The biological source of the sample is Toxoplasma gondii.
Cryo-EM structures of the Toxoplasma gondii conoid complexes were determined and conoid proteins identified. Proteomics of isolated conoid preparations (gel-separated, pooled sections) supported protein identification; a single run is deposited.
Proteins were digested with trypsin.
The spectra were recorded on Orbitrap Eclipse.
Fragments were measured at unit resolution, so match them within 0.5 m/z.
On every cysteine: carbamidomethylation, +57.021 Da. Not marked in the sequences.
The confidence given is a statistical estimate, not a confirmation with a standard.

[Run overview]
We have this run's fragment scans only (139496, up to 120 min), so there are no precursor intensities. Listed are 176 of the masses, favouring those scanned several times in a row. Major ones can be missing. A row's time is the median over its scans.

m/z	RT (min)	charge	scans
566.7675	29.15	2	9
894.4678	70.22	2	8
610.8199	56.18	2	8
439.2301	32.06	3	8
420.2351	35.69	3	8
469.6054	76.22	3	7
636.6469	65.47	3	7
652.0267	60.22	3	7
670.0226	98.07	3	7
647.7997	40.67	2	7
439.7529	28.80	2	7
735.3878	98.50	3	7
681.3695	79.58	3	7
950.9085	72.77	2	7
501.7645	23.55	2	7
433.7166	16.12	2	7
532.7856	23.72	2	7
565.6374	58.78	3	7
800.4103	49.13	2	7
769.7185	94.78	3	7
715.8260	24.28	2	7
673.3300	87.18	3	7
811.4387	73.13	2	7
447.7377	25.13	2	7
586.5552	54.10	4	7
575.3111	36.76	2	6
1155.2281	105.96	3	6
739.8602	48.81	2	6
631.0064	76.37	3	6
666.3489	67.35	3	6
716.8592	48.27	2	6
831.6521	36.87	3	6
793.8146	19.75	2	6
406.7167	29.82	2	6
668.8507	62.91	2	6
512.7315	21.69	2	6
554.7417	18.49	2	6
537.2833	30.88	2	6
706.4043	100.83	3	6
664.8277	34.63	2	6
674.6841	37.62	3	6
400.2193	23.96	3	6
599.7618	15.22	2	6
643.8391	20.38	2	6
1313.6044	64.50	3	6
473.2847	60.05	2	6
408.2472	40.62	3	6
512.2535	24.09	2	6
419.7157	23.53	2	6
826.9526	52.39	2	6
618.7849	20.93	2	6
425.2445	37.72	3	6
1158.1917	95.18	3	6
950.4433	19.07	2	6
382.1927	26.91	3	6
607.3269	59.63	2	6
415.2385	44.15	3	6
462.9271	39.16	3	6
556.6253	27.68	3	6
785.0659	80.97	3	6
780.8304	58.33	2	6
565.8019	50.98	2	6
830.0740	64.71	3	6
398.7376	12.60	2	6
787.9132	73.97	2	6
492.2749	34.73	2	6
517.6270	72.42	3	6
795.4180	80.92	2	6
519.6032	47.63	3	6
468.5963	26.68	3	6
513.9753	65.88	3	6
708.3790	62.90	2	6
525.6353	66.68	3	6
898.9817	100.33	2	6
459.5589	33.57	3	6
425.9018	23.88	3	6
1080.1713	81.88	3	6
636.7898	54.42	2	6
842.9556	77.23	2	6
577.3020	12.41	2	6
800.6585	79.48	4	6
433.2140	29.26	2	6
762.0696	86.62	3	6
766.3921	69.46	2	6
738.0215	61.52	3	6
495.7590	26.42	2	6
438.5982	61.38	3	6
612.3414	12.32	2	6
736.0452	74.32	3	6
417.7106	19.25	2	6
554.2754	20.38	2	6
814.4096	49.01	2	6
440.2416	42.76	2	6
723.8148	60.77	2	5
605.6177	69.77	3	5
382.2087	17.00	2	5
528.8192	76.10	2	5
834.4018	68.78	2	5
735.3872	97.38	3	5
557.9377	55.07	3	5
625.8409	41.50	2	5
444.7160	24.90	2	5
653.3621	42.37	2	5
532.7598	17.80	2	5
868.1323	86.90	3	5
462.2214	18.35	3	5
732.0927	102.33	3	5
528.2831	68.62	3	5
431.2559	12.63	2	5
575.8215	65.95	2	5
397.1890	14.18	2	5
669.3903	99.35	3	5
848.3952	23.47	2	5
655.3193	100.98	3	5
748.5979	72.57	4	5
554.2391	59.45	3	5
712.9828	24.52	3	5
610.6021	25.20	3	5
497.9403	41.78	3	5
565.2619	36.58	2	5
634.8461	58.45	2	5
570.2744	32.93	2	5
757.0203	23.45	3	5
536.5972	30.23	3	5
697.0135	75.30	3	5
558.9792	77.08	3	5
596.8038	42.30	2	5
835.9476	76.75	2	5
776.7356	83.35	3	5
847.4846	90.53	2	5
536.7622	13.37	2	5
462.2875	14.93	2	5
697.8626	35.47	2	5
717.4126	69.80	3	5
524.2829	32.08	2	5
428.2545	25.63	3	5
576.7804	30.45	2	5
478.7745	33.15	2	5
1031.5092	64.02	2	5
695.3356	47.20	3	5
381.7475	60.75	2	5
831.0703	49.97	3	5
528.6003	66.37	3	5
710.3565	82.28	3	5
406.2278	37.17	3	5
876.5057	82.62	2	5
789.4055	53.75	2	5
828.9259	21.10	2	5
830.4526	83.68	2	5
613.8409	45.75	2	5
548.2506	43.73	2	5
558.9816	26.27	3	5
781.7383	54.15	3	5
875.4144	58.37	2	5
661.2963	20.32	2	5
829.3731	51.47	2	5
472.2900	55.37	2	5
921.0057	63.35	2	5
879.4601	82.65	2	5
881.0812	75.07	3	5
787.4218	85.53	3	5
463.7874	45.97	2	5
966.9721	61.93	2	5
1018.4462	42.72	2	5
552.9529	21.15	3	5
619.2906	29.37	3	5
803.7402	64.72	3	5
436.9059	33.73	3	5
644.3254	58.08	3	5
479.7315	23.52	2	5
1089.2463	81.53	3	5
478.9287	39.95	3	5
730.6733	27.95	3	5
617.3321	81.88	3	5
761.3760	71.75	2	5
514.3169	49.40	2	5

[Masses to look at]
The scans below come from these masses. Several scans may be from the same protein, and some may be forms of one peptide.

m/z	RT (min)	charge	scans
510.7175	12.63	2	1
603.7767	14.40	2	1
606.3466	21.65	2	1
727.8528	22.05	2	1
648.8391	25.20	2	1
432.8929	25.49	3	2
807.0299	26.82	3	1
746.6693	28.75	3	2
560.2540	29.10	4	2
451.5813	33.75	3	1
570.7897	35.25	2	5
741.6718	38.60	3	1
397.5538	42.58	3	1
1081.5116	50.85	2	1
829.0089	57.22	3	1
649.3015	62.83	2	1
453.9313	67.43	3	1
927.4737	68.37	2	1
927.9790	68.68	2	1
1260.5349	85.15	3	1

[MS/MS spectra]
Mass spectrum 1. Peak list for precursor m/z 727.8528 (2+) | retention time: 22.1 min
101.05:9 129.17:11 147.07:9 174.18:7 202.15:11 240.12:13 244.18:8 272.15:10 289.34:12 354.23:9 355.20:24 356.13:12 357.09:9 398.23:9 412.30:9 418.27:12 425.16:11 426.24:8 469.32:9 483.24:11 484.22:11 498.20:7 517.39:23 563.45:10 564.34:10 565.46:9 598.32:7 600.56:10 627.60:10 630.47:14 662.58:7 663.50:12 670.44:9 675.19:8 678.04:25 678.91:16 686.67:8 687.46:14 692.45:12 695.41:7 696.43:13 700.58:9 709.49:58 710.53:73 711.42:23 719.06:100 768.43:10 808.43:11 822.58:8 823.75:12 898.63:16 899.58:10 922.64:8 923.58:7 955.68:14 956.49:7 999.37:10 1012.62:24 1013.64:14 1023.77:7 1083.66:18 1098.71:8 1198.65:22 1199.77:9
Peptide: QQDAGGPNGLVENR
Confidence: near certain
Could also be: n/a
Protein: Carrier superfamily protein (TGME49_314710, S8GBV4)
Assigned peaks:
101.05 9 none
129.17 11 none
147.07 9 none
174.18 7 none
202.15 11 none
240.12 13 b(2)-NH3
244.18 8 none
272.15 10 none
289.34 12 y(2)
354.23 9 b(3)-H2O
355.20 24 b(3)-NH3
356.13 12 none
357.09 9 none
398.23 9 none
412.30 9 none
418.27 12 y(3)
425.16 11 none
426.24 8 none
469.32 9 none
483.24 11 b(5)-NH3
484.22 11 none
498.20 7 none
517.39 23 y(4)
563.45 10 none
564.34 10 none
565.46 9 none
598.32 7 none
600.56 10 none
627.60 10 none
630.47 14 y(5)
662.58 7 none
663.50 12 none
670.44 9 y(6)-NH3
675.19 8 none
678.04 25 none
678.91 16 none
686.67 8 none
687.46 14 y(6)
692.45 12 none
695.41 7 none
696.43 13 none
700.58 9 none
709.49 58 none
710.53 73 none
711.42 23 none
719.06 100 precursor-H2O++
768.43 10 b(8)
808.43 11 b(9)-NH3
822.58 8 none
823.75 12 none
898.63 16 y(8)
899.58 10 y(8) 13C
922.64 8 none
923.58 7 none
955.68 14 y(9)
956.49 7 y(9) 13C
999.37 10 none
1012.62 24 y(10)
1013.64 14 y(10) 13C
1023.77 7 none
1083.66 18 y(11)
1098.71 8 none
1198.65 22 y(12)
1199.77 9 y(12) 13C

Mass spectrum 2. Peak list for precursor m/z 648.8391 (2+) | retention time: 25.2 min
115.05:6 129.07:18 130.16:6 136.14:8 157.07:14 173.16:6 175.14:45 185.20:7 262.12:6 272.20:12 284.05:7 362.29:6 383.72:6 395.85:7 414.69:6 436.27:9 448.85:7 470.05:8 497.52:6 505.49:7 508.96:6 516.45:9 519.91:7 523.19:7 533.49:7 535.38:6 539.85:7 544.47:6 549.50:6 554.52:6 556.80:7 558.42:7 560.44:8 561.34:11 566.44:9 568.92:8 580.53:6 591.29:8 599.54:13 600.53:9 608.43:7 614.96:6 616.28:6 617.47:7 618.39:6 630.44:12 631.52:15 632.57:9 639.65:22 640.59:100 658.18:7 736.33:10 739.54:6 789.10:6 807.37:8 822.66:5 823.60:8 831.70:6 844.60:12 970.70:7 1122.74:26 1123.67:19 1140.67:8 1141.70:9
Peptide: RAVYAPSVYDR
Confidence: near certain
Could also be: n/a
Protein: Uncharacterized protein (TGME49_227920, A0A125YWV1)
Assigned peaks:
115.05 6 none
129.07 18 a(1)
130.16 6 none
136.14 8 immonium Y
157.07 14 y(1)-H2O
173.16 6 none
175.14 45 y(1)
185.20 7 none
262.12 6 none
272.20 12 y(2)-H2O
284.05 7 none
362.29 6 none
383.72 6 none
395.85 7 none
414.69 6 none
436.27 9 y(3)-NH3
448.85 7 none
470.05 8 none
497.52 6 none
505.49 7 none
508.96 6 none
516.45 9 none
519.91 7 none
523.19 7 none
533.49 7 none
535.38 6 none
539.85 7 none
544.47 6 none
549.50 6 none
554.52 6 none
556.80 7 none
558.42 7 none
560.44 8 none
561.34 11 b(5)
566.44 9 none
568.92 8 none
580.53 6 none
591.29 8 none
599.54 13 none
600.53 9 none
608.43 7 none
614.96 6 none
616.28 6 none
617.47 7 none
618.39 6 none
630.44 12 a(6)
631.52 15 none
632.57 9 none
639.65 22 none
640.59 100 none
658.18 7 none
736.33 10 y(6)
739.54 6 none
789.10 6 none
807.37 8 y(7)
822.66 5 none
823.60 8 none
831.70 6 none
844.60 12 b(8)
970.70 7 none
1122.74 26 b(10)
1123.67 19 b(10) 13C
1140.67 8 y(10)
1141.70 9 none

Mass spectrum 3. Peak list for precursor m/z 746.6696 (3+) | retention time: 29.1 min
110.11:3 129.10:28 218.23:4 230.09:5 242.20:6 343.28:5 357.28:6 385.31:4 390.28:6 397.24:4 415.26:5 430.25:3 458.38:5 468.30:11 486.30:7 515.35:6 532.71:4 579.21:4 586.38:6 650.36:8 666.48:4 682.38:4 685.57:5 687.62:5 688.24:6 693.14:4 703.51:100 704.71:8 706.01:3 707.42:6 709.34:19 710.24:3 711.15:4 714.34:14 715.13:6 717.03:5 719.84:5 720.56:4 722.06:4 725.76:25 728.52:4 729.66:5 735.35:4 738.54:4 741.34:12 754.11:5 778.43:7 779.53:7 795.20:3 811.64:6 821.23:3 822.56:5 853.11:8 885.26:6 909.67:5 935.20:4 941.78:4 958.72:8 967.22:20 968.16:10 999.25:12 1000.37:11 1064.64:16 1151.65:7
Peptide: LKDLM(+15.99)DSFNENHQAEAM(+15.99)GR
Confidence: near certain
Could also be: n/a
Protein: Vesicle-associated membrane protein, putative (TGME49_230430, A0A125YLL7)
Assigned peaks:
110.11 3 immonium H
129.10 28 none
218.23 4 none
230.09 5 none
242.20 6 b(2)
343.28 5 none
357.28 6 b(3)
385.31 4 none
390.28 6 none
397.24 4 none
415.26 5 none
430.25 3 none
458.38 5 none
468.30 11 y(12)-H2O+++ or y(12)-NH3+++
486.30 7 none
515.35 6 y(9)++
532.71 4 none
579.21 4 y(5)
586.38 6 none
650.36 8 y(6)
666.48 4 none
682.38 4 none
685.57 5 none
687.62 5 none
688.24 6 none
693.14 4 none
703.51 100 none
704.71 8 none
706.01 3 none
707.42 6 none
709.34 19 y(18)+++
710.24 3 none
711.15 4 none
714.34 14 b(6)-H2O
715.13 6 none
717.03 5 none
719.84 5 none
720.56 4 none
722.06 4 none
725.76 25 none
728.52 4 none
729.66 5 none
735.35 4 none
738.54 4 none
741.34 12 none
754.11 5 y(13)++
778.43 7 y(7)
779.53 7 none
795.20 3 none
811.64 6 y(14)++
821.23 3 none
822.56 5 none
853.11 8 none
885.26 6 none
909.67 5 none
935.20 4 none
941.78 4 none
958.72 8 none
967.22 20 none
968.16 10 none
999.25 12 y(17)++
1000.37 11 none
1064.64 16 none
1151.65 7 none

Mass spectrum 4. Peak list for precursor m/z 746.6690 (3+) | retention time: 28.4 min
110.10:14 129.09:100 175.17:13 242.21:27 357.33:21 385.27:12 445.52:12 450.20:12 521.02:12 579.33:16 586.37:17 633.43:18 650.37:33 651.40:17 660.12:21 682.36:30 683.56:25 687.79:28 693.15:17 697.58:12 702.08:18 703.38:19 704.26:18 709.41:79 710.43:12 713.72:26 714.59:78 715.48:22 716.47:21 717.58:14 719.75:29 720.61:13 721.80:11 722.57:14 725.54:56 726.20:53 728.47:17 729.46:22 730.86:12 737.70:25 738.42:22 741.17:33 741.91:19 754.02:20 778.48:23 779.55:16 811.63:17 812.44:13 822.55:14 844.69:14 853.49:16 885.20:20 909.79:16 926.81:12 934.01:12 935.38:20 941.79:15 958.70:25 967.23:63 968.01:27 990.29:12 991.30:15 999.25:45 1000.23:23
Same precursor as scan 3. Recurring here: scan 3's b(3), y(5), y(6), y(7), y(13)++, y(14)++, y(17)++ and y(18)+++.
Peptide: LKDLM(+15.99)DSFNENHQAEAM(+15.99)GR
Confidence: near certain
Could also be: n/a
Protein: Vesicle-associated membrane protein, putative (TGME49_230430, A0A125YLL7)
Assigned peaks:
110.10 14 immonium H
129.09 100 none
175.17 13 y(1)
242.21 27 b(2)
357.33 21 b(3)
385.27 12 none
445.52 12 none
450.20 12 y(4)
521.02 12 none
579.33 16 y(5)
586.37 17 none
633.43 18 none
650.37 33 y(6)
651.40 17 y(6) 13C
660.12 21 none
682.36 30 none
683.56 25 none
687.79 28 none
693.15 17 none
697.58 12 none
702.08 18 none
703.38 19 none
704.26 18 none
709.41 79 y(18)+++
710.43 12 none
713.72 26 none
714.59 78 none
715.48 22 none
716.47 21 none
717.58 14 none
719.75 29 none
720.61 13 none
721.80 11 none
722.57 14 none
725.54 56 none
726.20 53 none
728.47 17 none
729.46 22 none
730.86 12 b(12)++
737.70 25 none
738.42 22 none
741.17 33 none
741.91 19 none
754.02 20 y(13)++
778.48 23 y(7)
779.55 16 none
811.63 17 y(14)++
812.44 13 none
822.55 14 none
844.69 14 none
853.49 16 none
885.20 20 y(15)++
909.79 16 none
926.81 12 none
934.01 12 none
935.38 20 none
941.79 15 y(16)++
958.70 25 none
967.23 63 none
968.01 27 none
990.29 12 none
991.30 15 none
999.25 45 y(17)++
1000.23 23 none

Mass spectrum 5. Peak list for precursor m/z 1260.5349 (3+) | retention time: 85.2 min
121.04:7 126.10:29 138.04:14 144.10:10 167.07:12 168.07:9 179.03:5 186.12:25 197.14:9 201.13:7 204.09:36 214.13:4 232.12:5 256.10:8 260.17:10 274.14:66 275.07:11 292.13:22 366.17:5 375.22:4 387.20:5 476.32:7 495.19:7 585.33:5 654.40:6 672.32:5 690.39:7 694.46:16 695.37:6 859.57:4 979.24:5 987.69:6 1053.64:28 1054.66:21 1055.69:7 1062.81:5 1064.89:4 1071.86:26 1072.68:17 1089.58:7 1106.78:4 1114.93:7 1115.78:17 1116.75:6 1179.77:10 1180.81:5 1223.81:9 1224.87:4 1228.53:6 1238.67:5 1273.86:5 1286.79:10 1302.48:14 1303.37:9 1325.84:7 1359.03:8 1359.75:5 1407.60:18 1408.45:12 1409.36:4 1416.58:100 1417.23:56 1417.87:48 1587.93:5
Peptide: no confident match

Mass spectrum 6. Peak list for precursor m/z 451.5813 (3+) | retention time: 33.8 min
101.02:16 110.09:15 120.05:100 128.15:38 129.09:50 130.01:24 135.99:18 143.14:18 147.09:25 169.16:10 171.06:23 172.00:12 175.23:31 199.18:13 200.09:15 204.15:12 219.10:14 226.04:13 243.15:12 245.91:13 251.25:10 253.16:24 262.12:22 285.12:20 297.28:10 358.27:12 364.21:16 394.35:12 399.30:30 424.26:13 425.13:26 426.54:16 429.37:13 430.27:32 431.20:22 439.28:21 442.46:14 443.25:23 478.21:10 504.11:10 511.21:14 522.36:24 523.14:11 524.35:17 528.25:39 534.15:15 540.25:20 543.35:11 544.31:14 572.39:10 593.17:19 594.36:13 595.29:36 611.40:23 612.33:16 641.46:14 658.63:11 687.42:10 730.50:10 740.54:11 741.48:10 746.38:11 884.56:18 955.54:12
Peptide: LGVQAGSVLESHR
Confidence: very likely
Could also be: n/a
Protein: Uncharacterized protein (TGME49_245432, S8G946)
Assigned peaks:
101.02 16 none
110.09 15 immonium H
120.05 100 none
128.15 38 none
129.09 50 none
130.01 24 none
135.99 18 none
143.14 18 a(2)
147.09 25 none
169.16 10 none
171.06 23 none
172.00 12 none
175.23 31 y(1)
199.18 13 none
200.09 15 none
204.15 12 none
219.10 14 none
226.04 13 none
243.15 12 none
245.91 13 none
251.25 10 none
253.16 24 none
262.12 22 none
285.12 20 none
297.28 10 none
358.27 12 none
364.21 16 none
394.35 12 none
399.30 30 y(3)
424.26 13 none
425.13 26 none
426.54 16 none
429.37 13 none
430.27 32 none
431.20 22 none
439.28 21 none
442.46 14 none
443.25 23 none
478.21 10 none
504.11 10 none
511.21 14 none
522.36 24 none
523.14 11 none
524.35 17 none
528.25 39 y(4)
534.15 15 none
540.25 20 none
543.35 11 none
544.31 14 none
572.39 10 none
593.17 19 none
594.36 13 none
595.29 36 none
611.40 23 none
612.33 16 none
641.46 14 y(5)
658.63 11 none
687.42 10 none
730.50 10 none
740.54 11 y(6)
741.48 10 none
746.38 11 none
884.56 18 y(8)
955.54 12 y(9)

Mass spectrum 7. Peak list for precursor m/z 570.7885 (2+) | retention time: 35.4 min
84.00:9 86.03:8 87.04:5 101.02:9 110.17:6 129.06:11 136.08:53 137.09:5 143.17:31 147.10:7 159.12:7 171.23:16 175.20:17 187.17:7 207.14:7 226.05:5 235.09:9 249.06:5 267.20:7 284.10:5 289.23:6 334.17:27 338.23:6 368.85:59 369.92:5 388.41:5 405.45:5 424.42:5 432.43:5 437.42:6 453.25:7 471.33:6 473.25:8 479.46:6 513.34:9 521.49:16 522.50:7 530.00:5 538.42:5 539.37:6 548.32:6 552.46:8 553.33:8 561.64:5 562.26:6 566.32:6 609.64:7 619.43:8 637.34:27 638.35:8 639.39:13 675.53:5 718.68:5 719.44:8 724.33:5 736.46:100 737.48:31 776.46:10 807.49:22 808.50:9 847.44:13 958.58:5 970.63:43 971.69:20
Against scan 2, the neutral mass is about 156.10 Da lighter. The peaks in common include scan 2's y(1), y(6) and y(7).
Peptide: AVYAPSVYDR
Confidence: near certain
Could also be: n/a
Protein: Uncharacterized protein (TGME49_227920, A0A125YWV1)
Assigned peaks:
84.00 9 none
86.03 8 none
87.04 5 none
101.02 9 none
110.17 6 none
129.06 11 none
136.08 53 immonium Y
137.09 5 none
143.17 31 a(2)
147.10 7 none
159.12 7 none
171.23 16 b(2)
175.20 17 y(1)
187.17 7 none
207.14 7 none
226.05 5 none
235.09 9 none
249.06 5 none
267.20 7 none
284.10 5 none
289.23 6 none
334.17 27 b(3)
338.23 6 none
368.85 59 y(6)++
369.92 5 none
388.41 5 none
405.45 5 none
424.42 5 none
432.43 5 none
437.42 6 none
453.25 7 y(3)
471.33 6 none
473.25 8 none
479.46 6 none
513.34 9 none
521.49 16 none
522.50 7 none
530.00 5 none
538.42 5 none
539.37 6 none
548.32 6 none
552.46 8 y(4)
553.33 8 none
561.64 5 none
562.26 6 none
566.32 6 none
609.64 7 none
619.43 8 none
637.34 27 none
638.35 8 none
639.39 13 y(5)
675.53 5 none
718.68 5 none
719.44 8 y(6)-NH3
724.33 5 none
736.46 100 y(6)
737.48 31 y(6) 13C
776.46 10 none
807.49 22 y(7)
808.50 9 y(7) 13C
847.44 13 none
958.58 5 none
970.63 43 y(8)
971.69 20 y(8) 13C

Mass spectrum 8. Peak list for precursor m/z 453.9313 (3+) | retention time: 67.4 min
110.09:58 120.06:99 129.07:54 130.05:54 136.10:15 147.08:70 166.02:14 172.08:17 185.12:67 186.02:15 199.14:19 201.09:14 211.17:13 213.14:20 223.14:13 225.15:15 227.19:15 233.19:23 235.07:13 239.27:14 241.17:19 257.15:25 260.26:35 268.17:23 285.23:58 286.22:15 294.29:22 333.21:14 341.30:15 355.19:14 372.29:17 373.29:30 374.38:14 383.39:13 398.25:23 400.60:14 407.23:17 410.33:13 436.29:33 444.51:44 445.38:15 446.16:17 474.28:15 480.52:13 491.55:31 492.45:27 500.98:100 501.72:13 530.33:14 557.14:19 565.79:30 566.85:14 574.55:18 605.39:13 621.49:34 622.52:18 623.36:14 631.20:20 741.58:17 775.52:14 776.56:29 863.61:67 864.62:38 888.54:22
Peptide: VLFHSANFALLK
Confidence: near certain
Could also be: n/a
Protein: Carrier superfamily protein (TGME49_314710, S8GBV4)
Assigned peaks:
110.09 58 immonium H
120.06 99 immonium F
129.07 54 y(1)-H2O
130.05 54 none
136.10 15 none
147.08 70 y(1)
166.02 14 none
172.08 17 none
185.12 67 a(2)
186.02 15 none
199.14 19 none
201.09 14 none
211.17 13 none
213.14 20 b(2)
223.14 13 none
225.15 15 none
227.19 15 none
233.19 23 none
235.07 13 none
239.27 14 none
241.17 19 none
257.15 25 none
260.26 35 y(2)
268.17 23 none
285.23 58 none
286.22 15 none
294.29 22 none
333.21 14 none
341.30 15 none
355.19 14 none
372.29 17 none
373.29 30 y(3)
374.38 14 none
383.39 13 none
398.25 23 none
400.60 14 none
407.23 17 none
410.33 13 none
436.29 33 none
444.51 44 y(4)
445.38 15 y(4) 13C
446.16 17 none
474.28 15 none
480.52 13 none
491.55 31 none
492.45 27 none
500.98 100 y(9)++
501.72 13 none
530.33 14 none
557.14 19 none
565.79 30 none
566.85 14 none
574.55 18 y(10)++
605.39 13 none
621.49 34 none
622.52 18 none
623.36 14 none
631.20 20 y(11)++
741.58 17 none
775.52 14 none
776.56 29 y(7)
863.61 67 y(8)
864.62 38 y(8) 13C
888.54 22 none

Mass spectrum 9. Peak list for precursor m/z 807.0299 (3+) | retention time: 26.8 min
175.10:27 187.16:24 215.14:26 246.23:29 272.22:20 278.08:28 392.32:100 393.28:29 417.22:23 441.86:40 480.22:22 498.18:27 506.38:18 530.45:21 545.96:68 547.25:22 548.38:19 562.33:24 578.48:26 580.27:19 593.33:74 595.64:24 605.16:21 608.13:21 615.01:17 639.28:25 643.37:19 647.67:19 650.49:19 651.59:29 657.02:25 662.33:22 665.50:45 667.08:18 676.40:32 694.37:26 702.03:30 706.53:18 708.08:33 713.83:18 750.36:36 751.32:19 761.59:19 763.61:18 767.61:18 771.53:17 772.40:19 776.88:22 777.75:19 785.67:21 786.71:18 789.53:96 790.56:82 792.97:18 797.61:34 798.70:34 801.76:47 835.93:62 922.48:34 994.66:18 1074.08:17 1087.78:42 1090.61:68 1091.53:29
Peptide: RRPEEDVLCSSPAGDSCQEAR
Confidence: near certain
Could also be: n/a
Protein: Transmembrane protein (TGME49_318370, S8FCN9)
Assigned peaks:
175.10 27 y(1)
187.16 24 none
215.14 26 none
246.23 29 y(2)
272.22 20 none
278.08 28 none
392.32 100 b(6)++ or b(3)-H2O
393.28 29 none
417.22 23 none
441.86 40 b(7)++
480.22 22 none
498.18 27 none
506.38 18 none
530.45 21 none
545.96 68 y(10)++
547.25 22 none
548.38 19 none
562.33 24 none
578.48 26 b(9)++
580.27 19 none
593.33 74 none
595.64 24 none
605.16 21 none
608.13 21 none
615.01 17 none
639.28 25 none
643.37 19 none
647.67 19 none
650.49 19 b(5)-H2O
651.59 29 none
657.02 25 none
662.33 22 none
665.50 45 b(11)++
667.08 18 none
676.40 32 none
694.37 26 none
702.03 30 none
706.53 18 none
708.08 33 none
713.83 18 b(12)++
750.36 36 y(6)
751.32 19 y(6) 13C
761.59 19 none
763.61 18 none
767.61 18 none
771.53 17 none
772.40 19 none
776.88 22 none
777.75 19 none
785.67 21 none
786.71 18 none
789.53 96 none
790.56 82 none
792.97 18 none
797.61 34 none
798.70 34 none
801.76 47 none
835.93 62 none
922.48 34 y(8)
994.66 18 none
1074.08 17 none
1087.78 42 b(19)++
1090.61 68 y(10)
1091.53 29 y(10) 13C

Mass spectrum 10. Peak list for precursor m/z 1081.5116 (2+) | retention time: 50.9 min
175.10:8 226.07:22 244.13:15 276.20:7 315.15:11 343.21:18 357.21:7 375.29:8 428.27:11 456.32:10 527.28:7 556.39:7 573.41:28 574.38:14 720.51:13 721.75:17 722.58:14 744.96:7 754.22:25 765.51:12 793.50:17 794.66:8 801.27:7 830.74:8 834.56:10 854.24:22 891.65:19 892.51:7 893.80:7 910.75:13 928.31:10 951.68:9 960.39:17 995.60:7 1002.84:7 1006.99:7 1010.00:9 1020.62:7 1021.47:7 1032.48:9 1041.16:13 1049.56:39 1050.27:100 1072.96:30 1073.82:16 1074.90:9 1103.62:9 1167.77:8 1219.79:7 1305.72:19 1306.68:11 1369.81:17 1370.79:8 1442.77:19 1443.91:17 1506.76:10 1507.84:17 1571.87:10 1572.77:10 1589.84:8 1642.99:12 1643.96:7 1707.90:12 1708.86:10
Peptide: GSVVLAEHSDM(+15.99)EGNFPTVTR
Confidence: near certain
Could also be: n/a
Protein: Vesicle-associated membrane protein, putative (TGME49_230430, A0A125YLL7)
Assigned peaks:
175.10 8 y(1)
226.07 22 b(3)-H2O
244.13 15 b(3)
276.20 7 y(2)
315.15 11 a(4)
343.21 18 b(4)
357.21 7 y(3)-H2O
375.29 8 y(3)
428.27 11 a(5)
456.32 10 b(5)
527.28 7 b(6)
556.39 7 y(5)-NH3
573.41 28 y(5)
574.38 14 y(5) 13C
720.51 13 y(6)
721.75 17 none
722.58 14 none
744.96 7 y(13)-H2O++
754.22 25 y(13)++
765.51 12 a(8)
793.50 17 b(8)
794.66 8 b(8) 13C
801.27 7 none
830.74 8 none
834.56 10 y(7)
854.24 22 y(15)++
891.65 19 y(8)
892.51 7 y(8) 13C
893.80 7 none
910.75 13 y(16)++
928.31 10 none
951.68 9 none
960.39 17 y(17)++
995.60 7 b(10)
1002.84 7 none
1006.99 7 none
1010.00 9 none
1020.62 7 y(9)
1021.47 7 none
1032.48 9 none
1041.16 13 none
1049.56 39 none
1050.27 100 none
1072.96 30 precursor-H2O++
1073.82 16 none
1074.90 9 none
1103.62 9 none
1167.77 8 y(10)
1219.79 7 none
1305.72 19 none
1306.68 11 none
1369.81 17 y(12)
1370.79 8 y(12) 13C
1442.77 19 b(14)
1443.91 17 b(14) 13C
1506.76 10 y(13)
1507.84 17 none
1571.87 10 b(15)-H2O
1572.77 10 none
1589.84 8 b(15)
1642.99 12 none
1643.96 7 none
1707.90 12 none
1708.86 10 none

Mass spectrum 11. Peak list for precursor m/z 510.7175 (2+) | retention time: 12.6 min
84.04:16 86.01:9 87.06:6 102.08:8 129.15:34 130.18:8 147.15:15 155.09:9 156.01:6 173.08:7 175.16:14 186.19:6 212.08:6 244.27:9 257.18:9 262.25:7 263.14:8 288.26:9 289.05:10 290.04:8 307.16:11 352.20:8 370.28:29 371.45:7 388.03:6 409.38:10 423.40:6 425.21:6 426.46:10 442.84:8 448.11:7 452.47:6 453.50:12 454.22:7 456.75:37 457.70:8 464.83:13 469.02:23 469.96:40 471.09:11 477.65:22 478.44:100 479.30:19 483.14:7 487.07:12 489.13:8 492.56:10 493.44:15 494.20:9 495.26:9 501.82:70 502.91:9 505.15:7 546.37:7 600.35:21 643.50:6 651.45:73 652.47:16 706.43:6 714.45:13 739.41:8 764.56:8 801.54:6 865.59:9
Peptide: no peptide assigned

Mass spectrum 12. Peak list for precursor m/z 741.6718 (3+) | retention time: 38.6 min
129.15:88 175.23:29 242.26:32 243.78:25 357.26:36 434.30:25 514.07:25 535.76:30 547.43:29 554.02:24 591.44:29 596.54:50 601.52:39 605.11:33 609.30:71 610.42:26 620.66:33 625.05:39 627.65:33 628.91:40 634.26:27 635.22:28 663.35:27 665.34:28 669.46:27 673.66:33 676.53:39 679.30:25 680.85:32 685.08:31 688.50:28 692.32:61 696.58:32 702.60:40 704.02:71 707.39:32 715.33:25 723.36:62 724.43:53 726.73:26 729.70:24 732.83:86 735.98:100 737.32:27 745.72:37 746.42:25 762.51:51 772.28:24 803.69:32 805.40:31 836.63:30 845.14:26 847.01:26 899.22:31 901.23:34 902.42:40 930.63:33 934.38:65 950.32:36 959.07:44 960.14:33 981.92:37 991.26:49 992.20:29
Peptide: LKDLM(+15.99)DSFNENHQAEAMGR as its M+1 isotope
Confidence: near certain
Could also be: n/a
Protein: Vesicle-associated membrane protein, putative (TGME49_230430, A0A125YLL7)
Assigned peaks:
129.15 88 none
175.23 29 y(1)
242.26 32 b(2)
243.78 25 none
357.26 36 b(3)
434.30 25 y(4)
514.07 25 none
535.76 30 none
547.43 29 none
554.02 24 none
591.44 29 none
596.54 50 none
601.52 39 none
605.11 33 none
609.30 71 none
610.42 26 none
620.66 33 none
625.05 39 none
627.65 33 none
628.91 40 y(11)++
634.26 27 y(6)
635.22 28 none
663.35 27 none
665.34 28 none
669.46 27 none
673.66 33 none
676.53 39 none
679.30 25 none
680.85 32 none
685.08 31 none
688.50 28 none
692.32 61 none
696.58 32 none
702.60 40 y(12)++
704.02 71 y(18)+++
707.39 32 none
715.33 25 b(6)-NH3
723.36 62 none
724.43 53 none
726.73 26 none
729.70 24 none
732.83 86 none
735.98 100 none
737.32 27 none
745.72 37 none
746.42 25 none
762.51 51 y(7)
772.28 24 none
803.69 32 y(14)++
805.40 31 none
836.63 30 none
845.14 26 none
847.01 26 none
899.22 31 none
901.23 34 none
902.42 40 none
930.63 33 b(16)++
934.38 65 none
950.32 36 none
959.07 44 none
960.14 33 none
981.92 37 none
991.26 49 y(17)++
992.20 29 none

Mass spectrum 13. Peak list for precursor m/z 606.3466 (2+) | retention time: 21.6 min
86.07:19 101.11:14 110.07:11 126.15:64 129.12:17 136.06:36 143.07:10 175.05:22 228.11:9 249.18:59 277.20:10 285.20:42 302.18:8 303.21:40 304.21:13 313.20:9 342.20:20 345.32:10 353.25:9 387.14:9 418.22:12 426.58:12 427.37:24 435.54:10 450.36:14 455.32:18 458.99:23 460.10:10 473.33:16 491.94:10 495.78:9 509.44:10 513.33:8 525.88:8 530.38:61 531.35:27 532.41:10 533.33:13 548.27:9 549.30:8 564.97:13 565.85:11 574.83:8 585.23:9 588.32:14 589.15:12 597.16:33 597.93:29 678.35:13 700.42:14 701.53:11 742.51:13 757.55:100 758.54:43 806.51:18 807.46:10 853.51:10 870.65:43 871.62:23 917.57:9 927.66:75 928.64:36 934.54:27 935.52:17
Peptide: AGGVGLNLIGANR
Confidence: near certain
Could also be: n/a
Protein: DNA repair and recombination protein RAD54, putative (TGME49_205398, A0A125YGP8)
Assigned peaks:
86.07 19 immonium L/I
101.11 14 a(2)
110.07 11 none
126.15 64 none
129.12 17 b(2)
136.06 36 none
143.07 10 none
175.05 22 y(1)
228.11 9 none
249.18 59 none
277.20 10 none
285.20 42 b(4)
302.18 8 none
303.21 40 none
304.21 13 none
313.20 9 none
342.20 20 b(5)
345.32 10 none
353.25 9 none
387.14 9 none
418.22 12 none
426.58 12 none
427.37 24 none
435.54 10 none
450.36 14 none
455.32 18 b(6)
458.99 23 none
460.10 10 none
473.33 16 none
491.94 10 none
495.78 9 none
509.44 10 none
513.33 8 y(5)-NH3
525.88 8 none
530.38 61 y(5)
531.35 27 y(5) 13C
532.41 10 none
533.33 13 none
548.27 9 none
549.30 8 none
564.97 13 none
565.85 11 none
574.83 8 none
585.23 9 none
588.32 14 none
589.15 12 none
597.16 33 precursor-H2O++
597.93 29 none
678.35 13 none
700.42 14 none
701.53 11 none
742.51 13 none
757.55 100 y(7)
758.54 43 y(7) 13C
806.51 18 none
807.46 10 none
853.51 10 y(8)-NH3
870.65 43 y(8)
871.62 23 y(8) 13C
917.57 9 none
927.66 75 y(9)
928.64 36 y(9) 13C
934.54 27 none
935.52 17 none

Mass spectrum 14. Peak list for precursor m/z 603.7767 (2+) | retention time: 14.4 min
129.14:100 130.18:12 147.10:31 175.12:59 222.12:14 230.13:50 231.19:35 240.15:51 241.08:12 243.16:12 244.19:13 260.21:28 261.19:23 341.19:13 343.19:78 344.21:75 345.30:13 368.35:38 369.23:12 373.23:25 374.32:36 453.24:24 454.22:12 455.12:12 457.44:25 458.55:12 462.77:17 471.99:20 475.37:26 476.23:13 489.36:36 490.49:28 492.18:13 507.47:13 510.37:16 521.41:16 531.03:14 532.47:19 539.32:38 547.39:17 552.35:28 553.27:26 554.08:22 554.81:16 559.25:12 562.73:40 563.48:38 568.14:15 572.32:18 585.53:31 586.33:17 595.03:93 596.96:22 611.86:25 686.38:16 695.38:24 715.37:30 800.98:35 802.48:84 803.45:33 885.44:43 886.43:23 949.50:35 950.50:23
Peptide: EKM(+15.99)SYVYDR
Confidence: near certain
Could also be: n/a
Protein: Vesicle-associated membrane protein, putative (TGME49_230430, A0A125YLL7)
Assigned peaks:
129.14 100 none
130.18 12 none
147.10 31 none
175.12 59 y(1)
222.12 14 none
230.13 50 a(2)
231.19 35 none
240.15 51 b(2)-H2O
241.08 12 none
243.16 12 none
244.19 13 none
260.21 28 none
261.19 23 none
341.19 13 none
343.19 78 none
344.21 75 none
345.30 13 none
368.35 38 none
369.23 12 none
373.23 25 none
374.32 36 none
453.24 24 y(3)
454.22 12 none
455.12 12 none
457.44 25 none
458.55 12 none
462.77 17 none
471.99 20 none
475.37 26 none
476.23 13 none
489.36 36 none
490.49 28 none
492.18 13 b(4)
507.47 13 none
510.37 16 none
521.41 16 none
531.03 14 none
532.47 19 none
539.32 38 y(8)++
547.39 17 none
552.35 28 y(4)
553.27 26 none
554.08 22 none
554.81 16 none
559.25 12 none
562.73 40 none
563.48 38 none
568.14 15 none
572.32 18 none
585.53 31 none
586.33 17 none
595.03 93 precursor-H2O++
596.96 22 none
611.86 25 none
686.38 16 none
695.38 24 none
715.37 30 y(5)
800.98 35 none
802.48 84 y(6)
803.45 33 y(6) 13C
885.44 43 none
886.43 23 none
949.50 35 y(7)
950.50 23 y(7) 13C

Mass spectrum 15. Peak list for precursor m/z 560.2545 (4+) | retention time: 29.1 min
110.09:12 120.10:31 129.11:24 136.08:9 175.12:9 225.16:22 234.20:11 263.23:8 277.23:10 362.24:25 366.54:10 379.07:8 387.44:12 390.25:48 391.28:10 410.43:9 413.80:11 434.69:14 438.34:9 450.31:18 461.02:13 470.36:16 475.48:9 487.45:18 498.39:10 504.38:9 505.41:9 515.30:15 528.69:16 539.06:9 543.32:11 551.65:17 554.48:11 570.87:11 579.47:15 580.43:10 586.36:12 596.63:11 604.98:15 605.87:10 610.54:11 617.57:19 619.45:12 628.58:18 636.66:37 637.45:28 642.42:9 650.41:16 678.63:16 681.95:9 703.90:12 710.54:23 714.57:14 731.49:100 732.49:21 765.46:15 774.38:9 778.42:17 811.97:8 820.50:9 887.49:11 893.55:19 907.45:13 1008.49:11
The same neutral mass as scan 3, in a different charge state and at about the same time. The peaks in common include scan 3's y(5), y(6), y(7) and y(9)++.
Peptide: LKDLM(+15.99)DSFNENHQAEAM(+15.99)GR
Confidence: near certain
Could also be: n/a
Protein: Vesicle-associated membrane protein, putative (TGME49_230430, A0A125YLL7)
Assigned peaks:
110.09 12 immonium H
120.10 31 immonium F
129.11 24 none
136.08 9 none
175.12 9 y(1)
225.16 22 none
234.20 11 none
263.23 8 none
277.23 10 none
362.24 25 y(3)-NH3
366.54 10 none
379.07 8 none
387.44 12 none
390.25 48 none
391.28 10 none
410.43 9 b(7)++
413.80 11 none
434.69 14 none
438.34 9 none
450.31 18 y(4)
461.02 13 none
470.36 16 b(4)
475.48 9 none
487.45 18 none
498.39 10 none
504.38 9 none
505.41 9 none
515.30 15 y(9)++
528.69 16 none
539.06 9 none
543.32 11 none
551.65 17 none
554.48 11 none
570.87 11 none
579.47 15 y(5)
580.43 10 none
586.36 12 none
596.63 11 none
604.98 15 none
605.87 10 none
610.54 11 none
617.57 19 none
619.45 12 none
628.58 18 none
636.66 37 y(11)++
637.45 28 none
642.42 9 none
650.41 16 y(6)
678.63 16 none
681.95 9 none
703.90 12 none
710.54 23 y(12)++
714.57 14 none
731.49 100 none
732.49 21 none
765.46 15 none
774.38 9 none
778.42 17 y(7)
811.97 8 none
820.50 9 none
887.49 11 none
893.55 19 none
907.45 13 none
1008.49 11 none

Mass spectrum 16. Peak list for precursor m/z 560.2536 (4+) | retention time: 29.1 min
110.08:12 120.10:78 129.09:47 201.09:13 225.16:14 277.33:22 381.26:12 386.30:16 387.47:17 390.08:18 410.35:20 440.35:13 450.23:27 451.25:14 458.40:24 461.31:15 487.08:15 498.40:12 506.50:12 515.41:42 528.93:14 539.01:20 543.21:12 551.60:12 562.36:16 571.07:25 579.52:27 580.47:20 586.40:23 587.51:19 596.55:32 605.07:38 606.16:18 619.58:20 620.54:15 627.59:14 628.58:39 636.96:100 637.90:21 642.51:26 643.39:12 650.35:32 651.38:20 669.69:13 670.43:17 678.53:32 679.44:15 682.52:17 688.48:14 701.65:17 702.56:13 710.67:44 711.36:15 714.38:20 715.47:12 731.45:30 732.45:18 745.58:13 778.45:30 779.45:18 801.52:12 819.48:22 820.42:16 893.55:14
The same neutral mass as scan 4, at another charge. Recurring here: scan 4's y(4), y(6) and y(7).
Peptide: LKDLM(+15.99)DSFNENHQAEAM(+15.99)GR
Confidence: near certain
Could also be: n/a
Protein: Vesicle-associated membrane protein, putative (TGME49_230430, A0A125YLL7)
Assigned peaks:
110.08 12 immonium H
120.10 78 immonium F
129.09 47 none
201.09 13 none
225.16 14 none
277.33 22 none
381.26 12 none
386.30 16 none
387.47 17 none
390.08 18 none
410.35 20 b(7)++
440.35 13 none
450.23 27 y(4)
451.25 14 none
458.40 24 y(8)++
461.31 15 none
487.08 15 none
498.40 12 none
506.50 12 none
515.41 42 y(9)++
528.93 14 none
539.01 20 none
543.21 12 none
551.60 12 none
562.36 16 none
571.07 25 none
579.52 27 none
580.47 20 none
586.40 23 none
587.51 19 none
596.55 32 b(10)-H2O++
605.07 38 b(10)++
606.16 18 none
619.58 20 none
620.54 15 none
627.59 14 none
628.58 39 none
636.96 100 y(11)++
637.90 21 none
642.51 26 none
643.39 12 none
650.35 32 y(6)
651.38 20 none
669.69 13 none
670.43 17 none
678.53 32 none
679.44 15 none
682.52 17 none
688.48 14 none
701.65 17 none
702.56 13 none
710.67 44 y(12)++
711.36 15 none
714.38 20 b(6)-H2O
715.47 12 b(6)-H2O 13C
731.45 30 none
732.45 18 none
745.58 13 none
778.45 30 y(7)
779.45 18 y(7) 13C
801.52 12 none
819.48 22 b(7)
820.42 16 none
893.55 14 none

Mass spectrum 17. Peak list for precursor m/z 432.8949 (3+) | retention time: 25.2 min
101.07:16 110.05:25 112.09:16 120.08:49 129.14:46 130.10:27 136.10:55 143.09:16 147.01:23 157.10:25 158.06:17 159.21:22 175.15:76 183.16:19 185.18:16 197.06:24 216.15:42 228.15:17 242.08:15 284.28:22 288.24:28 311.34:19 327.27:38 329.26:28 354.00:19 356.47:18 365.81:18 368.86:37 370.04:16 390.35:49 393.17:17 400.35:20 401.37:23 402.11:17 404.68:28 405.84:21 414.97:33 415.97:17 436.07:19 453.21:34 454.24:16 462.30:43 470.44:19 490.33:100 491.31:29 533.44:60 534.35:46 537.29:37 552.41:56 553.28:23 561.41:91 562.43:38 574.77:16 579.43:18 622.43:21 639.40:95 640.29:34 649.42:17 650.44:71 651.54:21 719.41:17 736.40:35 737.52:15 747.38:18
The same neutral mass as scan 2, at another charge and at about the same time. Shared peaks include scan 2's b(5), y(1) and y(6).
Peptide: RAVYAPSVYDR
Confidence: near certain
Could also be: n/a
Protein: Uncharacterized protein (TGME49_227920, A0A125YWV1)
Assigned peaks:
101.07 16 none
110.05 25 none
112.09 16 none
120.08 49 none
129.14 46 a(1)
130.10 27 none
136.10 55 immonium Y
143.09 16 none
147.01 23 none
157.10 25 none
158.06 17 none
159.21 22 none
175.15 76 y(1)
183.16 19 none
185.18 16 none
197.06 24 none
216.15 42 none
228.15 17 b(2)
242.08 15 none
284.28 22 none
288.24 28 none
311.34 19 none
327.27 38 b(3)
329.26 28 none
354.00 19 none
356.47 18 none
365.81 18 none
368.86 37 y(6)++
370.04 16 none
390.35 49 none
393.17 17 none
400.35 20 none
401.37 23 none
402.11 17 none
404.68 28 none
405.84 21 none
414.97 33 none
415.97 17 none
436.07 19 none
453.21 34 y(3)
454.24 16 none
462.30 43 none
470.44 19 none
490.33 100 b(4)
491.31 29 b(4) 13C
533.44 60 none
534.35 46 none
537.29 37 none
552.41 56 y(4)
553.28 23 y(4) 13C
561.41 91 b(5)
562.43 38 b(5) 13C
574.77 16 none
579.43 18 none
622.43 21 none
639.40 95 y(5)
640.29 34 y(5) 13C
649.42 17 none
650.44 71 none
651.54 21 none
719.41 17 y(6)-NH3
736.40 35 y(6)
737.52 15 y(6) 13C
747.38 18 none

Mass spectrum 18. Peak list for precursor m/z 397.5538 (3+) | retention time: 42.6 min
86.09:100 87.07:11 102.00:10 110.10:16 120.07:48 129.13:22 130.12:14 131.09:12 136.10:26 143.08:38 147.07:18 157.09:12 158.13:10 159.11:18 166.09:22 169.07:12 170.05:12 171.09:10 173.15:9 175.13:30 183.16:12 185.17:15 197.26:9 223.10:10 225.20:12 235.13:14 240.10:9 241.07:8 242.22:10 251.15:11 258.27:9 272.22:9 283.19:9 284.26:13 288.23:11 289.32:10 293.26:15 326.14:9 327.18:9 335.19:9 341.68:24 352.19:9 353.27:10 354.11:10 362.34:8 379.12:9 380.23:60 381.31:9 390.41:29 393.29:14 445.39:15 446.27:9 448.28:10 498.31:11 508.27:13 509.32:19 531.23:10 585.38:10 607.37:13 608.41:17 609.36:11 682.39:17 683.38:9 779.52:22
Peptide: GLLQPPHLCR
Confidence: near certain
Could also be: n/a
Protein: Uncharacterized protein (TGME49_245432, S8G946)
Assigned peaks:
86.09 100 immonium L/I
87.07 11 none
102.00 10 none
110.10 16 immonium H
120.07 48 none
129.13 22 none
130.12 14 none
131.09 12 none
136.10 26 none
143.08 38 a(2)
147.07 18 none
157.09 12 none
158.13 10 none
159.11 18 none
166.09 22 none
169.07 12 none
170.05 12 none
171.09 10 none
173.15 9 none
175.13 30 y(1)
183.16 12 none
185.17 15 none
197.26 9 none
223.10 10 none
225.20 12 none
235.13 14 none
240.10 9 none
241.07 8 none
242.22 10 none
251.15 11 none
258.27 9 none
272.22 9 none
283.19 9 none
284.26 13 b(3)
288.23 11 none
289.32 10 none
293.26 15 none
326.14 9 none
327.18 9 none
335.19 9 y(2)
341.68 24 y(5)++
352.19 9 none
353.27 10 none
354.11 10 none
362.34 8 none
379.12 9 none
380.23 60 none
381.31 9 none
390.41 29 y(6)++
393.29 14 none
445.39 15 none
446.27 9 none
448.28 10 y(3)
498.31 11 none
508.27 13 none
509.32 19 b(5)
531.23 10 none
585.38 10 y(4)
607.37 13 none
608.41 17 none
609.36 11 none
682.39 17 y(5)
683.38 9 y(5) 13C
779.52 22 y(6)

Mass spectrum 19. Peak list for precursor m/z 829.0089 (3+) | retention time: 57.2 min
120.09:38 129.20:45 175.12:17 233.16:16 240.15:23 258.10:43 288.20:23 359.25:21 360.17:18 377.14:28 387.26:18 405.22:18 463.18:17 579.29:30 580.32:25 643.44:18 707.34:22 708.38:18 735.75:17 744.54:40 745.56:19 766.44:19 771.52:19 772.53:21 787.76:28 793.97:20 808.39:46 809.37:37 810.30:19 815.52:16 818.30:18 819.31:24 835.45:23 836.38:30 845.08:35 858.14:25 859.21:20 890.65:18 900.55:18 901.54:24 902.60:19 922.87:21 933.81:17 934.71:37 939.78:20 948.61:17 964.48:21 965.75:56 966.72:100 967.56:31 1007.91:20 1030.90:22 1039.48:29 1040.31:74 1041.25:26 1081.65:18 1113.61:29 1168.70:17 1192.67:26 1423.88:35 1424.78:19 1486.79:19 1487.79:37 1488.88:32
Peptide: unknown

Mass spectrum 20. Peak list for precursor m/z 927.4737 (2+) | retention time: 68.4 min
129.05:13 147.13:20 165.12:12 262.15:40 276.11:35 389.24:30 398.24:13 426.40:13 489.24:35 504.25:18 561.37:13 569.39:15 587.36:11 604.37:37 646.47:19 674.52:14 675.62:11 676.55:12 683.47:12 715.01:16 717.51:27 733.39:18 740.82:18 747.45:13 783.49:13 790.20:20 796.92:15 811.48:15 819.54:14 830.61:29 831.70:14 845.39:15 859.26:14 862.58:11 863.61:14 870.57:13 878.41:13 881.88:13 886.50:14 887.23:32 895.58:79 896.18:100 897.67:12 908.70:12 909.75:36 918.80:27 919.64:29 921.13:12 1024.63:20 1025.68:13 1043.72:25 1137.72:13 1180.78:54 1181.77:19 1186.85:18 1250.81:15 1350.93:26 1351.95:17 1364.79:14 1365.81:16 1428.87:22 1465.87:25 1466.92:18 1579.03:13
Peptide: M(+15.99)QIDGIHNVLIDNIDK
Confidence: near certain
Could also be: n/a
Protein: Vesicle-associated membrane protein, putative (TGME49_230430, A0A125YLL7)
Assigned peaks:
129.05 13 none
147.13 20 y(1)
165.12 12 none
262.15 40 y(2)
276.11 35 b(2)
389.24 30 b(3)
398.24 13 none
426.40 13 none
489.24 35 y(4)
504.25 18 b(4)
561.37 13 b(5)
569.39 15 b(10)++
587.36 11 y(5)-NH3
604.37 37 y(5)
646.47 19 a(6)
674.52 14 b(6)
675.62 11 none
676.55 12 none
683.47 12 b(12)++
715.01 16 none
717.51 27 y(6)
733.39 18 y(13)++
740.82 18 none
747.45 13 none
783.49 13 a(7)
790.20 20 y(14)++
796.92 15 none
811.48 15 b(7)
819.54 14 none
830.61 29 y(7)
831.70 14 y(7) 13C
845.39 15 none
859.26 14 none
862.58 11 none
863.61 14 none
870.57 13 none
878.41 13 none
881.88 13 none
886.50 14 none
887.23 32 none
895.58 79 none
896.18 100 none
897.67 12 none
908.70 12 none
909.75 36 none
918.80 27 precursor-H2O++
919.64 29 none
921.13 12 none
1024.63 20 b(9)
1025.68 13 none
1043.72 25 y(9)
1137.72 13 b(10)
1180.78 54 y(10)
1181.77 19 y(10) 13C
1186.85 18 none
1250.81 15 b(11)
1350.93 26 y(12)
1351.95 17 y(12) 13C
1364.79 14 none
1365.81 16 b(12)
1428.87 22 none
1465.87 25 y(13)
1466.92 18 y(13) 13C
1579.03 13 y(14)

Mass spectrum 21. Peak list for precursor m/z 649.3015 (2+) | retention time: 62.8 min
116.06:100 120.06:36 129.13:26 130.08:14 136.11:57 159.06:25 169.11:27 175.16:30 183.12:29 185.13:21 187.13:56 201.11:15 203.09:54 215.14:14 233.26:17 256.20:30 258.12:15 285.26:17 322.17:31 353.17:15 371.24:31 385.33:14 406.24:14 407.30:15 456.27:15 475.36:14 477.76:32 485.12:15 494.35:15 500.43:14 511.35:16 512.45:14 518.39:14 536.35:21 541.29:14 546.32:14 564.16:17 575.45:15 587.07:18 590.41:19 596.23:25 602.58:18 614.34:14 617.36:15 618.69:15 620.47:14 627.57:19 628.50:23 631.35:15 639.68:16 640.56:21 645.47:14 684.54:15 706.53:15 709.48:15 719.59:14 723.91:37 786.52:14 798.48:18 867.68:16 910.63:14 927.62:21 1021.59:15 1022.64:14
Peptide: SAYLEYAEPASP
Confidence: near certain
Could also be: n/a
Protein: Carrier superfamily protein (TGME49_314710, S8GBV4)
Assigned peaks:
116.06 100 y(1)
120.06 36 none
129.13 26 none
130.08 14 none
136.11 57 immonium Y
159.06 25 b(2)
169.11 27 none
175.16 30 none
183.12 29 none
185.13 21 y(2)-H2O
187.13 56 none
201.11 15 none
203.09 54 y(2)
215.14 14 none
233.26 17 none
256.20 30 y(3)-H2O
258.12 15 none
285.26 17 none
322.17 31 b(3)
353.17 15 y(4)-H2O
371.24 31 y(4)
385.33 14 none
406.24 14 none
407.30 15 a(4)
456.27 15 none
475.36 14 none
477.76 32 none
485.12 15 none
494.35 15 none
500.43 14 none
511.35 16 none
512.45 14 none
518.39 14 none
536.35 21 a(5)
541.29 14 none
546.32 14 b(5)-H2O
564.16 17 b(5)
575.45 15 none
587.07 18 none
590.41 19 none
596.23 25 none
602.58 18 none
614.34 14 none
617.36 15 none
618.69 15 none
620.47 14 none
627.57 19 none
628.50 23 none
631.35 15 none
639.68 16 none
640.56 21 precursor-H2O++
645.47 14 none
684.54 15 none
706.53 15 none
709.48 15 none
719.59 14 none
723.91 37 none
786.52 14 none
798.48 18 b(7)
867.68 16 none
910.63 14 none
927.62 21 none
1021.59 15 none
1022.64 14 none

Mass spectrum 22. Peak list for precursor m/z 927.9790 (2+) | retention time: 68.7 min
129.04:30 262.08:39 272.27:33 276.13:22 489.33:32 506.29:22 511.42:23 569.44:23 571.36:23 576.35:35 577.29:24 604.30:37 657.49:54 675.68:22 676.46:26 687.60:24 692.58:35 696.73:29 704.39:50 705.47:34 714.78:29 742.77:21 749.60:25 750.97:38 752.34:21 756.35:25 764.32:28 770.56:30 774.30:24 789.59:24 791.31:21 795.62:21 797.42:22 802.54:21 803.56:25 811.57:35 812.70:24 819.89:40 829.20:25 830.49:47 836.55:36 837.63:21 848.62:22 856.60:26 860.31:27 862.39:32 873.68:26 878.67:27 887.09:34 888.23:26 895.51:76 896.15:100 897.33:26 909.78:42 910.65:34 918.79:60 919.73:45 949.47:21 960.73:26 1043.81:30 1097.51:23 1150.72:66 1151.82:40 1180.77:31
Peptide: M(+15.99)QIDGIHNVLIDNIDK as its M+1 isotope
Confidence: near certain
Could also be: n/a
Protein: Vesicle-associated membrane protein, putative (TGME49_230430, A0A125YLL7)
Assigned peaks:
129.04 30 y(1)-H2O
262.08 39 y(2)
272.27 33 none
276.13 22 b(2)
489.33 32 y(4)
506.29 22 none
511.42 23 none
569.44 23 b(10)++
571.36 23 none
576.35 35 none
577.29 24 none
604.30 37 y(5)
657.49 54 none
675.68 22 none
676.46 26 none
687.60 24 none
692.58 35 none
696.73 29 none
704.39 50 none
705.47 34 none
714.78 29 none
742.77 21 none
749.60 25 none
750.97 38 none
752.34 21 none
756.35 25 none
764.32 28 none
770.56 30 none
774.30 24 none
789.59 24 none
791.31 21 none
795.62 21 none
797.42 22 none
802.54 21 none
803.56 25 none
811.57 35 b(7)
812.70 24 b(7) 13C
819.89 40 none
829.20 25 none
830.49 47 y(7)
836.55 36 none
837.63 21 none
848.62 22 none
856.60 26 none
860.31 27 none
862.39 32 none
873.68 26 none
878.67 27 none
887.09 34 none
888.23 26 none
895.51 76 none
896.15 100 none
897.33 26 none
909.78 42 none
910.65 34 none
918.79 60 precursor-H2O++
919.73 45 none
949.47 21 none
960.73 26 none
1043.81 30 y(9)
1097.51 23 none
1150.72 66 none
1151.82 40 none
1180.77 31 y(10)

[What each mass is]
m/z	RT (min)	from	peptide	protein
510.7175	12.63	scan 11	unknown	-
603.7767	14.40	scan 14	EKM(+15.99)SYVYDR	Vesicle-associated membrane protein, putative (A0A125YLL7)
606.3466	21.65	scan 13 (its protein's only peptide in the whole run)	AGGVGLNLIGANR	DNA repair and recombination protein RAD54, putative (A0A125YGP8) (rests on one peptide)
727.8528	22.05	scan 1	QQDAGGPNGLVENR	Carrier superfamily protein (S8GBV4)
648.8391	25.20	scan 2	RAVYAPSVYDR	Uncharacterized protein (A0A125YWV1)
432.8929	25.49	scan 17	RAVYAPSVYDR	Uncharacterized protein (A0A125YWV1)
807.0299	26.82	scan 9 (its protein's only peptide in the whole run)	RRPEEDVLCSSPAGDSCQEAR	Transmembrane protein (S8FCN9) (rests on one peptide)
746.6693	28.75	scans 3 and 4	LKDLM(+15.99)DSFNENHQAEAM(+15.99)GR	Vesicle-associated membrane protein, putative (A0A125YLL7)
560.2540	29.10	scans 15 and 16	LKDLM(+15.99)DSFNENHQAEAM(+15.99)GR	Vesicle-associated membrane protein, putative (A0A125YLL7)
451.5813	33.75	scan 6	LGVQAGSVLESHR	Uncharacterized protein (S8G946)
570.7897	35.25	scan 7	AVYAPSVYDR	Uncharacterized protein (A0A125YWV1)
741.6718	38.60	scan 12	LKDLM(+15.99)DSFNENHQAEAMGR as its M+1 isotope	Vesicle-associated membrane protein, putative (A0A125YLL7)
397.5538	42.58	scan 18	GLLQPPHLCR	Uncharacterized protein (S8G946)
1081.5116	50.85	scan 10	GSVVLAEHSDM(+15.99)EGNFPTVTR	Vesicle-associated membrane protein, putative (A0A125YLL7)
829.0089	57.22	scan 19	unknown	-
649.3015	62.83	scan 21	SAYLEYAEPASP	Carrier superfamily protein (S8GBV4)
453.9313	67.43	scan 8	VLFHSANFALLK	Carrier superfamily protein (S8GBV4)
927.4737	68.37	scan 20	M(+15.99)QIDGIHNVLIDNIDK	Vesicle-associated membrane protein, putative (A0A125YLL7)
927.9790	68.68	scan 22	M(+15.99)QIDGIHNVLIDNIDK as its M+1 isotope	Vesicle-associated membrane protein, putative (A0A125YLL7)
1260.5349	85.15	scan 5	unknown	-

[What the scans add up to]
- Scans 1, 8 and 21: 3 peptides of Carrier superfamily protein (TGME49_314710, S8GBV4). These scans cover residues 313-326, 411-422 and 430-441 of its 441 residues.
- Scans 2, 7 and 17: 2 peptides of Uncharacterized protein (TGME49_227920, A0A125YWV1). These scans cover residues 65-75 of its 85 residues.
- Scans 3, 4, 10, 12, 14, 15, 16, 20 and 22: 4 peptides of Vesicle-associated membrane protein, putative (TGME49_230430, A0A125YLL7). These scans cover residues 11-30, 42-50, 111-129 and 132-147 of its 221 residues.
- Scans 6 and 18: 2 peptides of Uncharacterized protein (TGME49_245432, S8G946). These scans cover residues 223-232 and 283-295 of its 421 residues.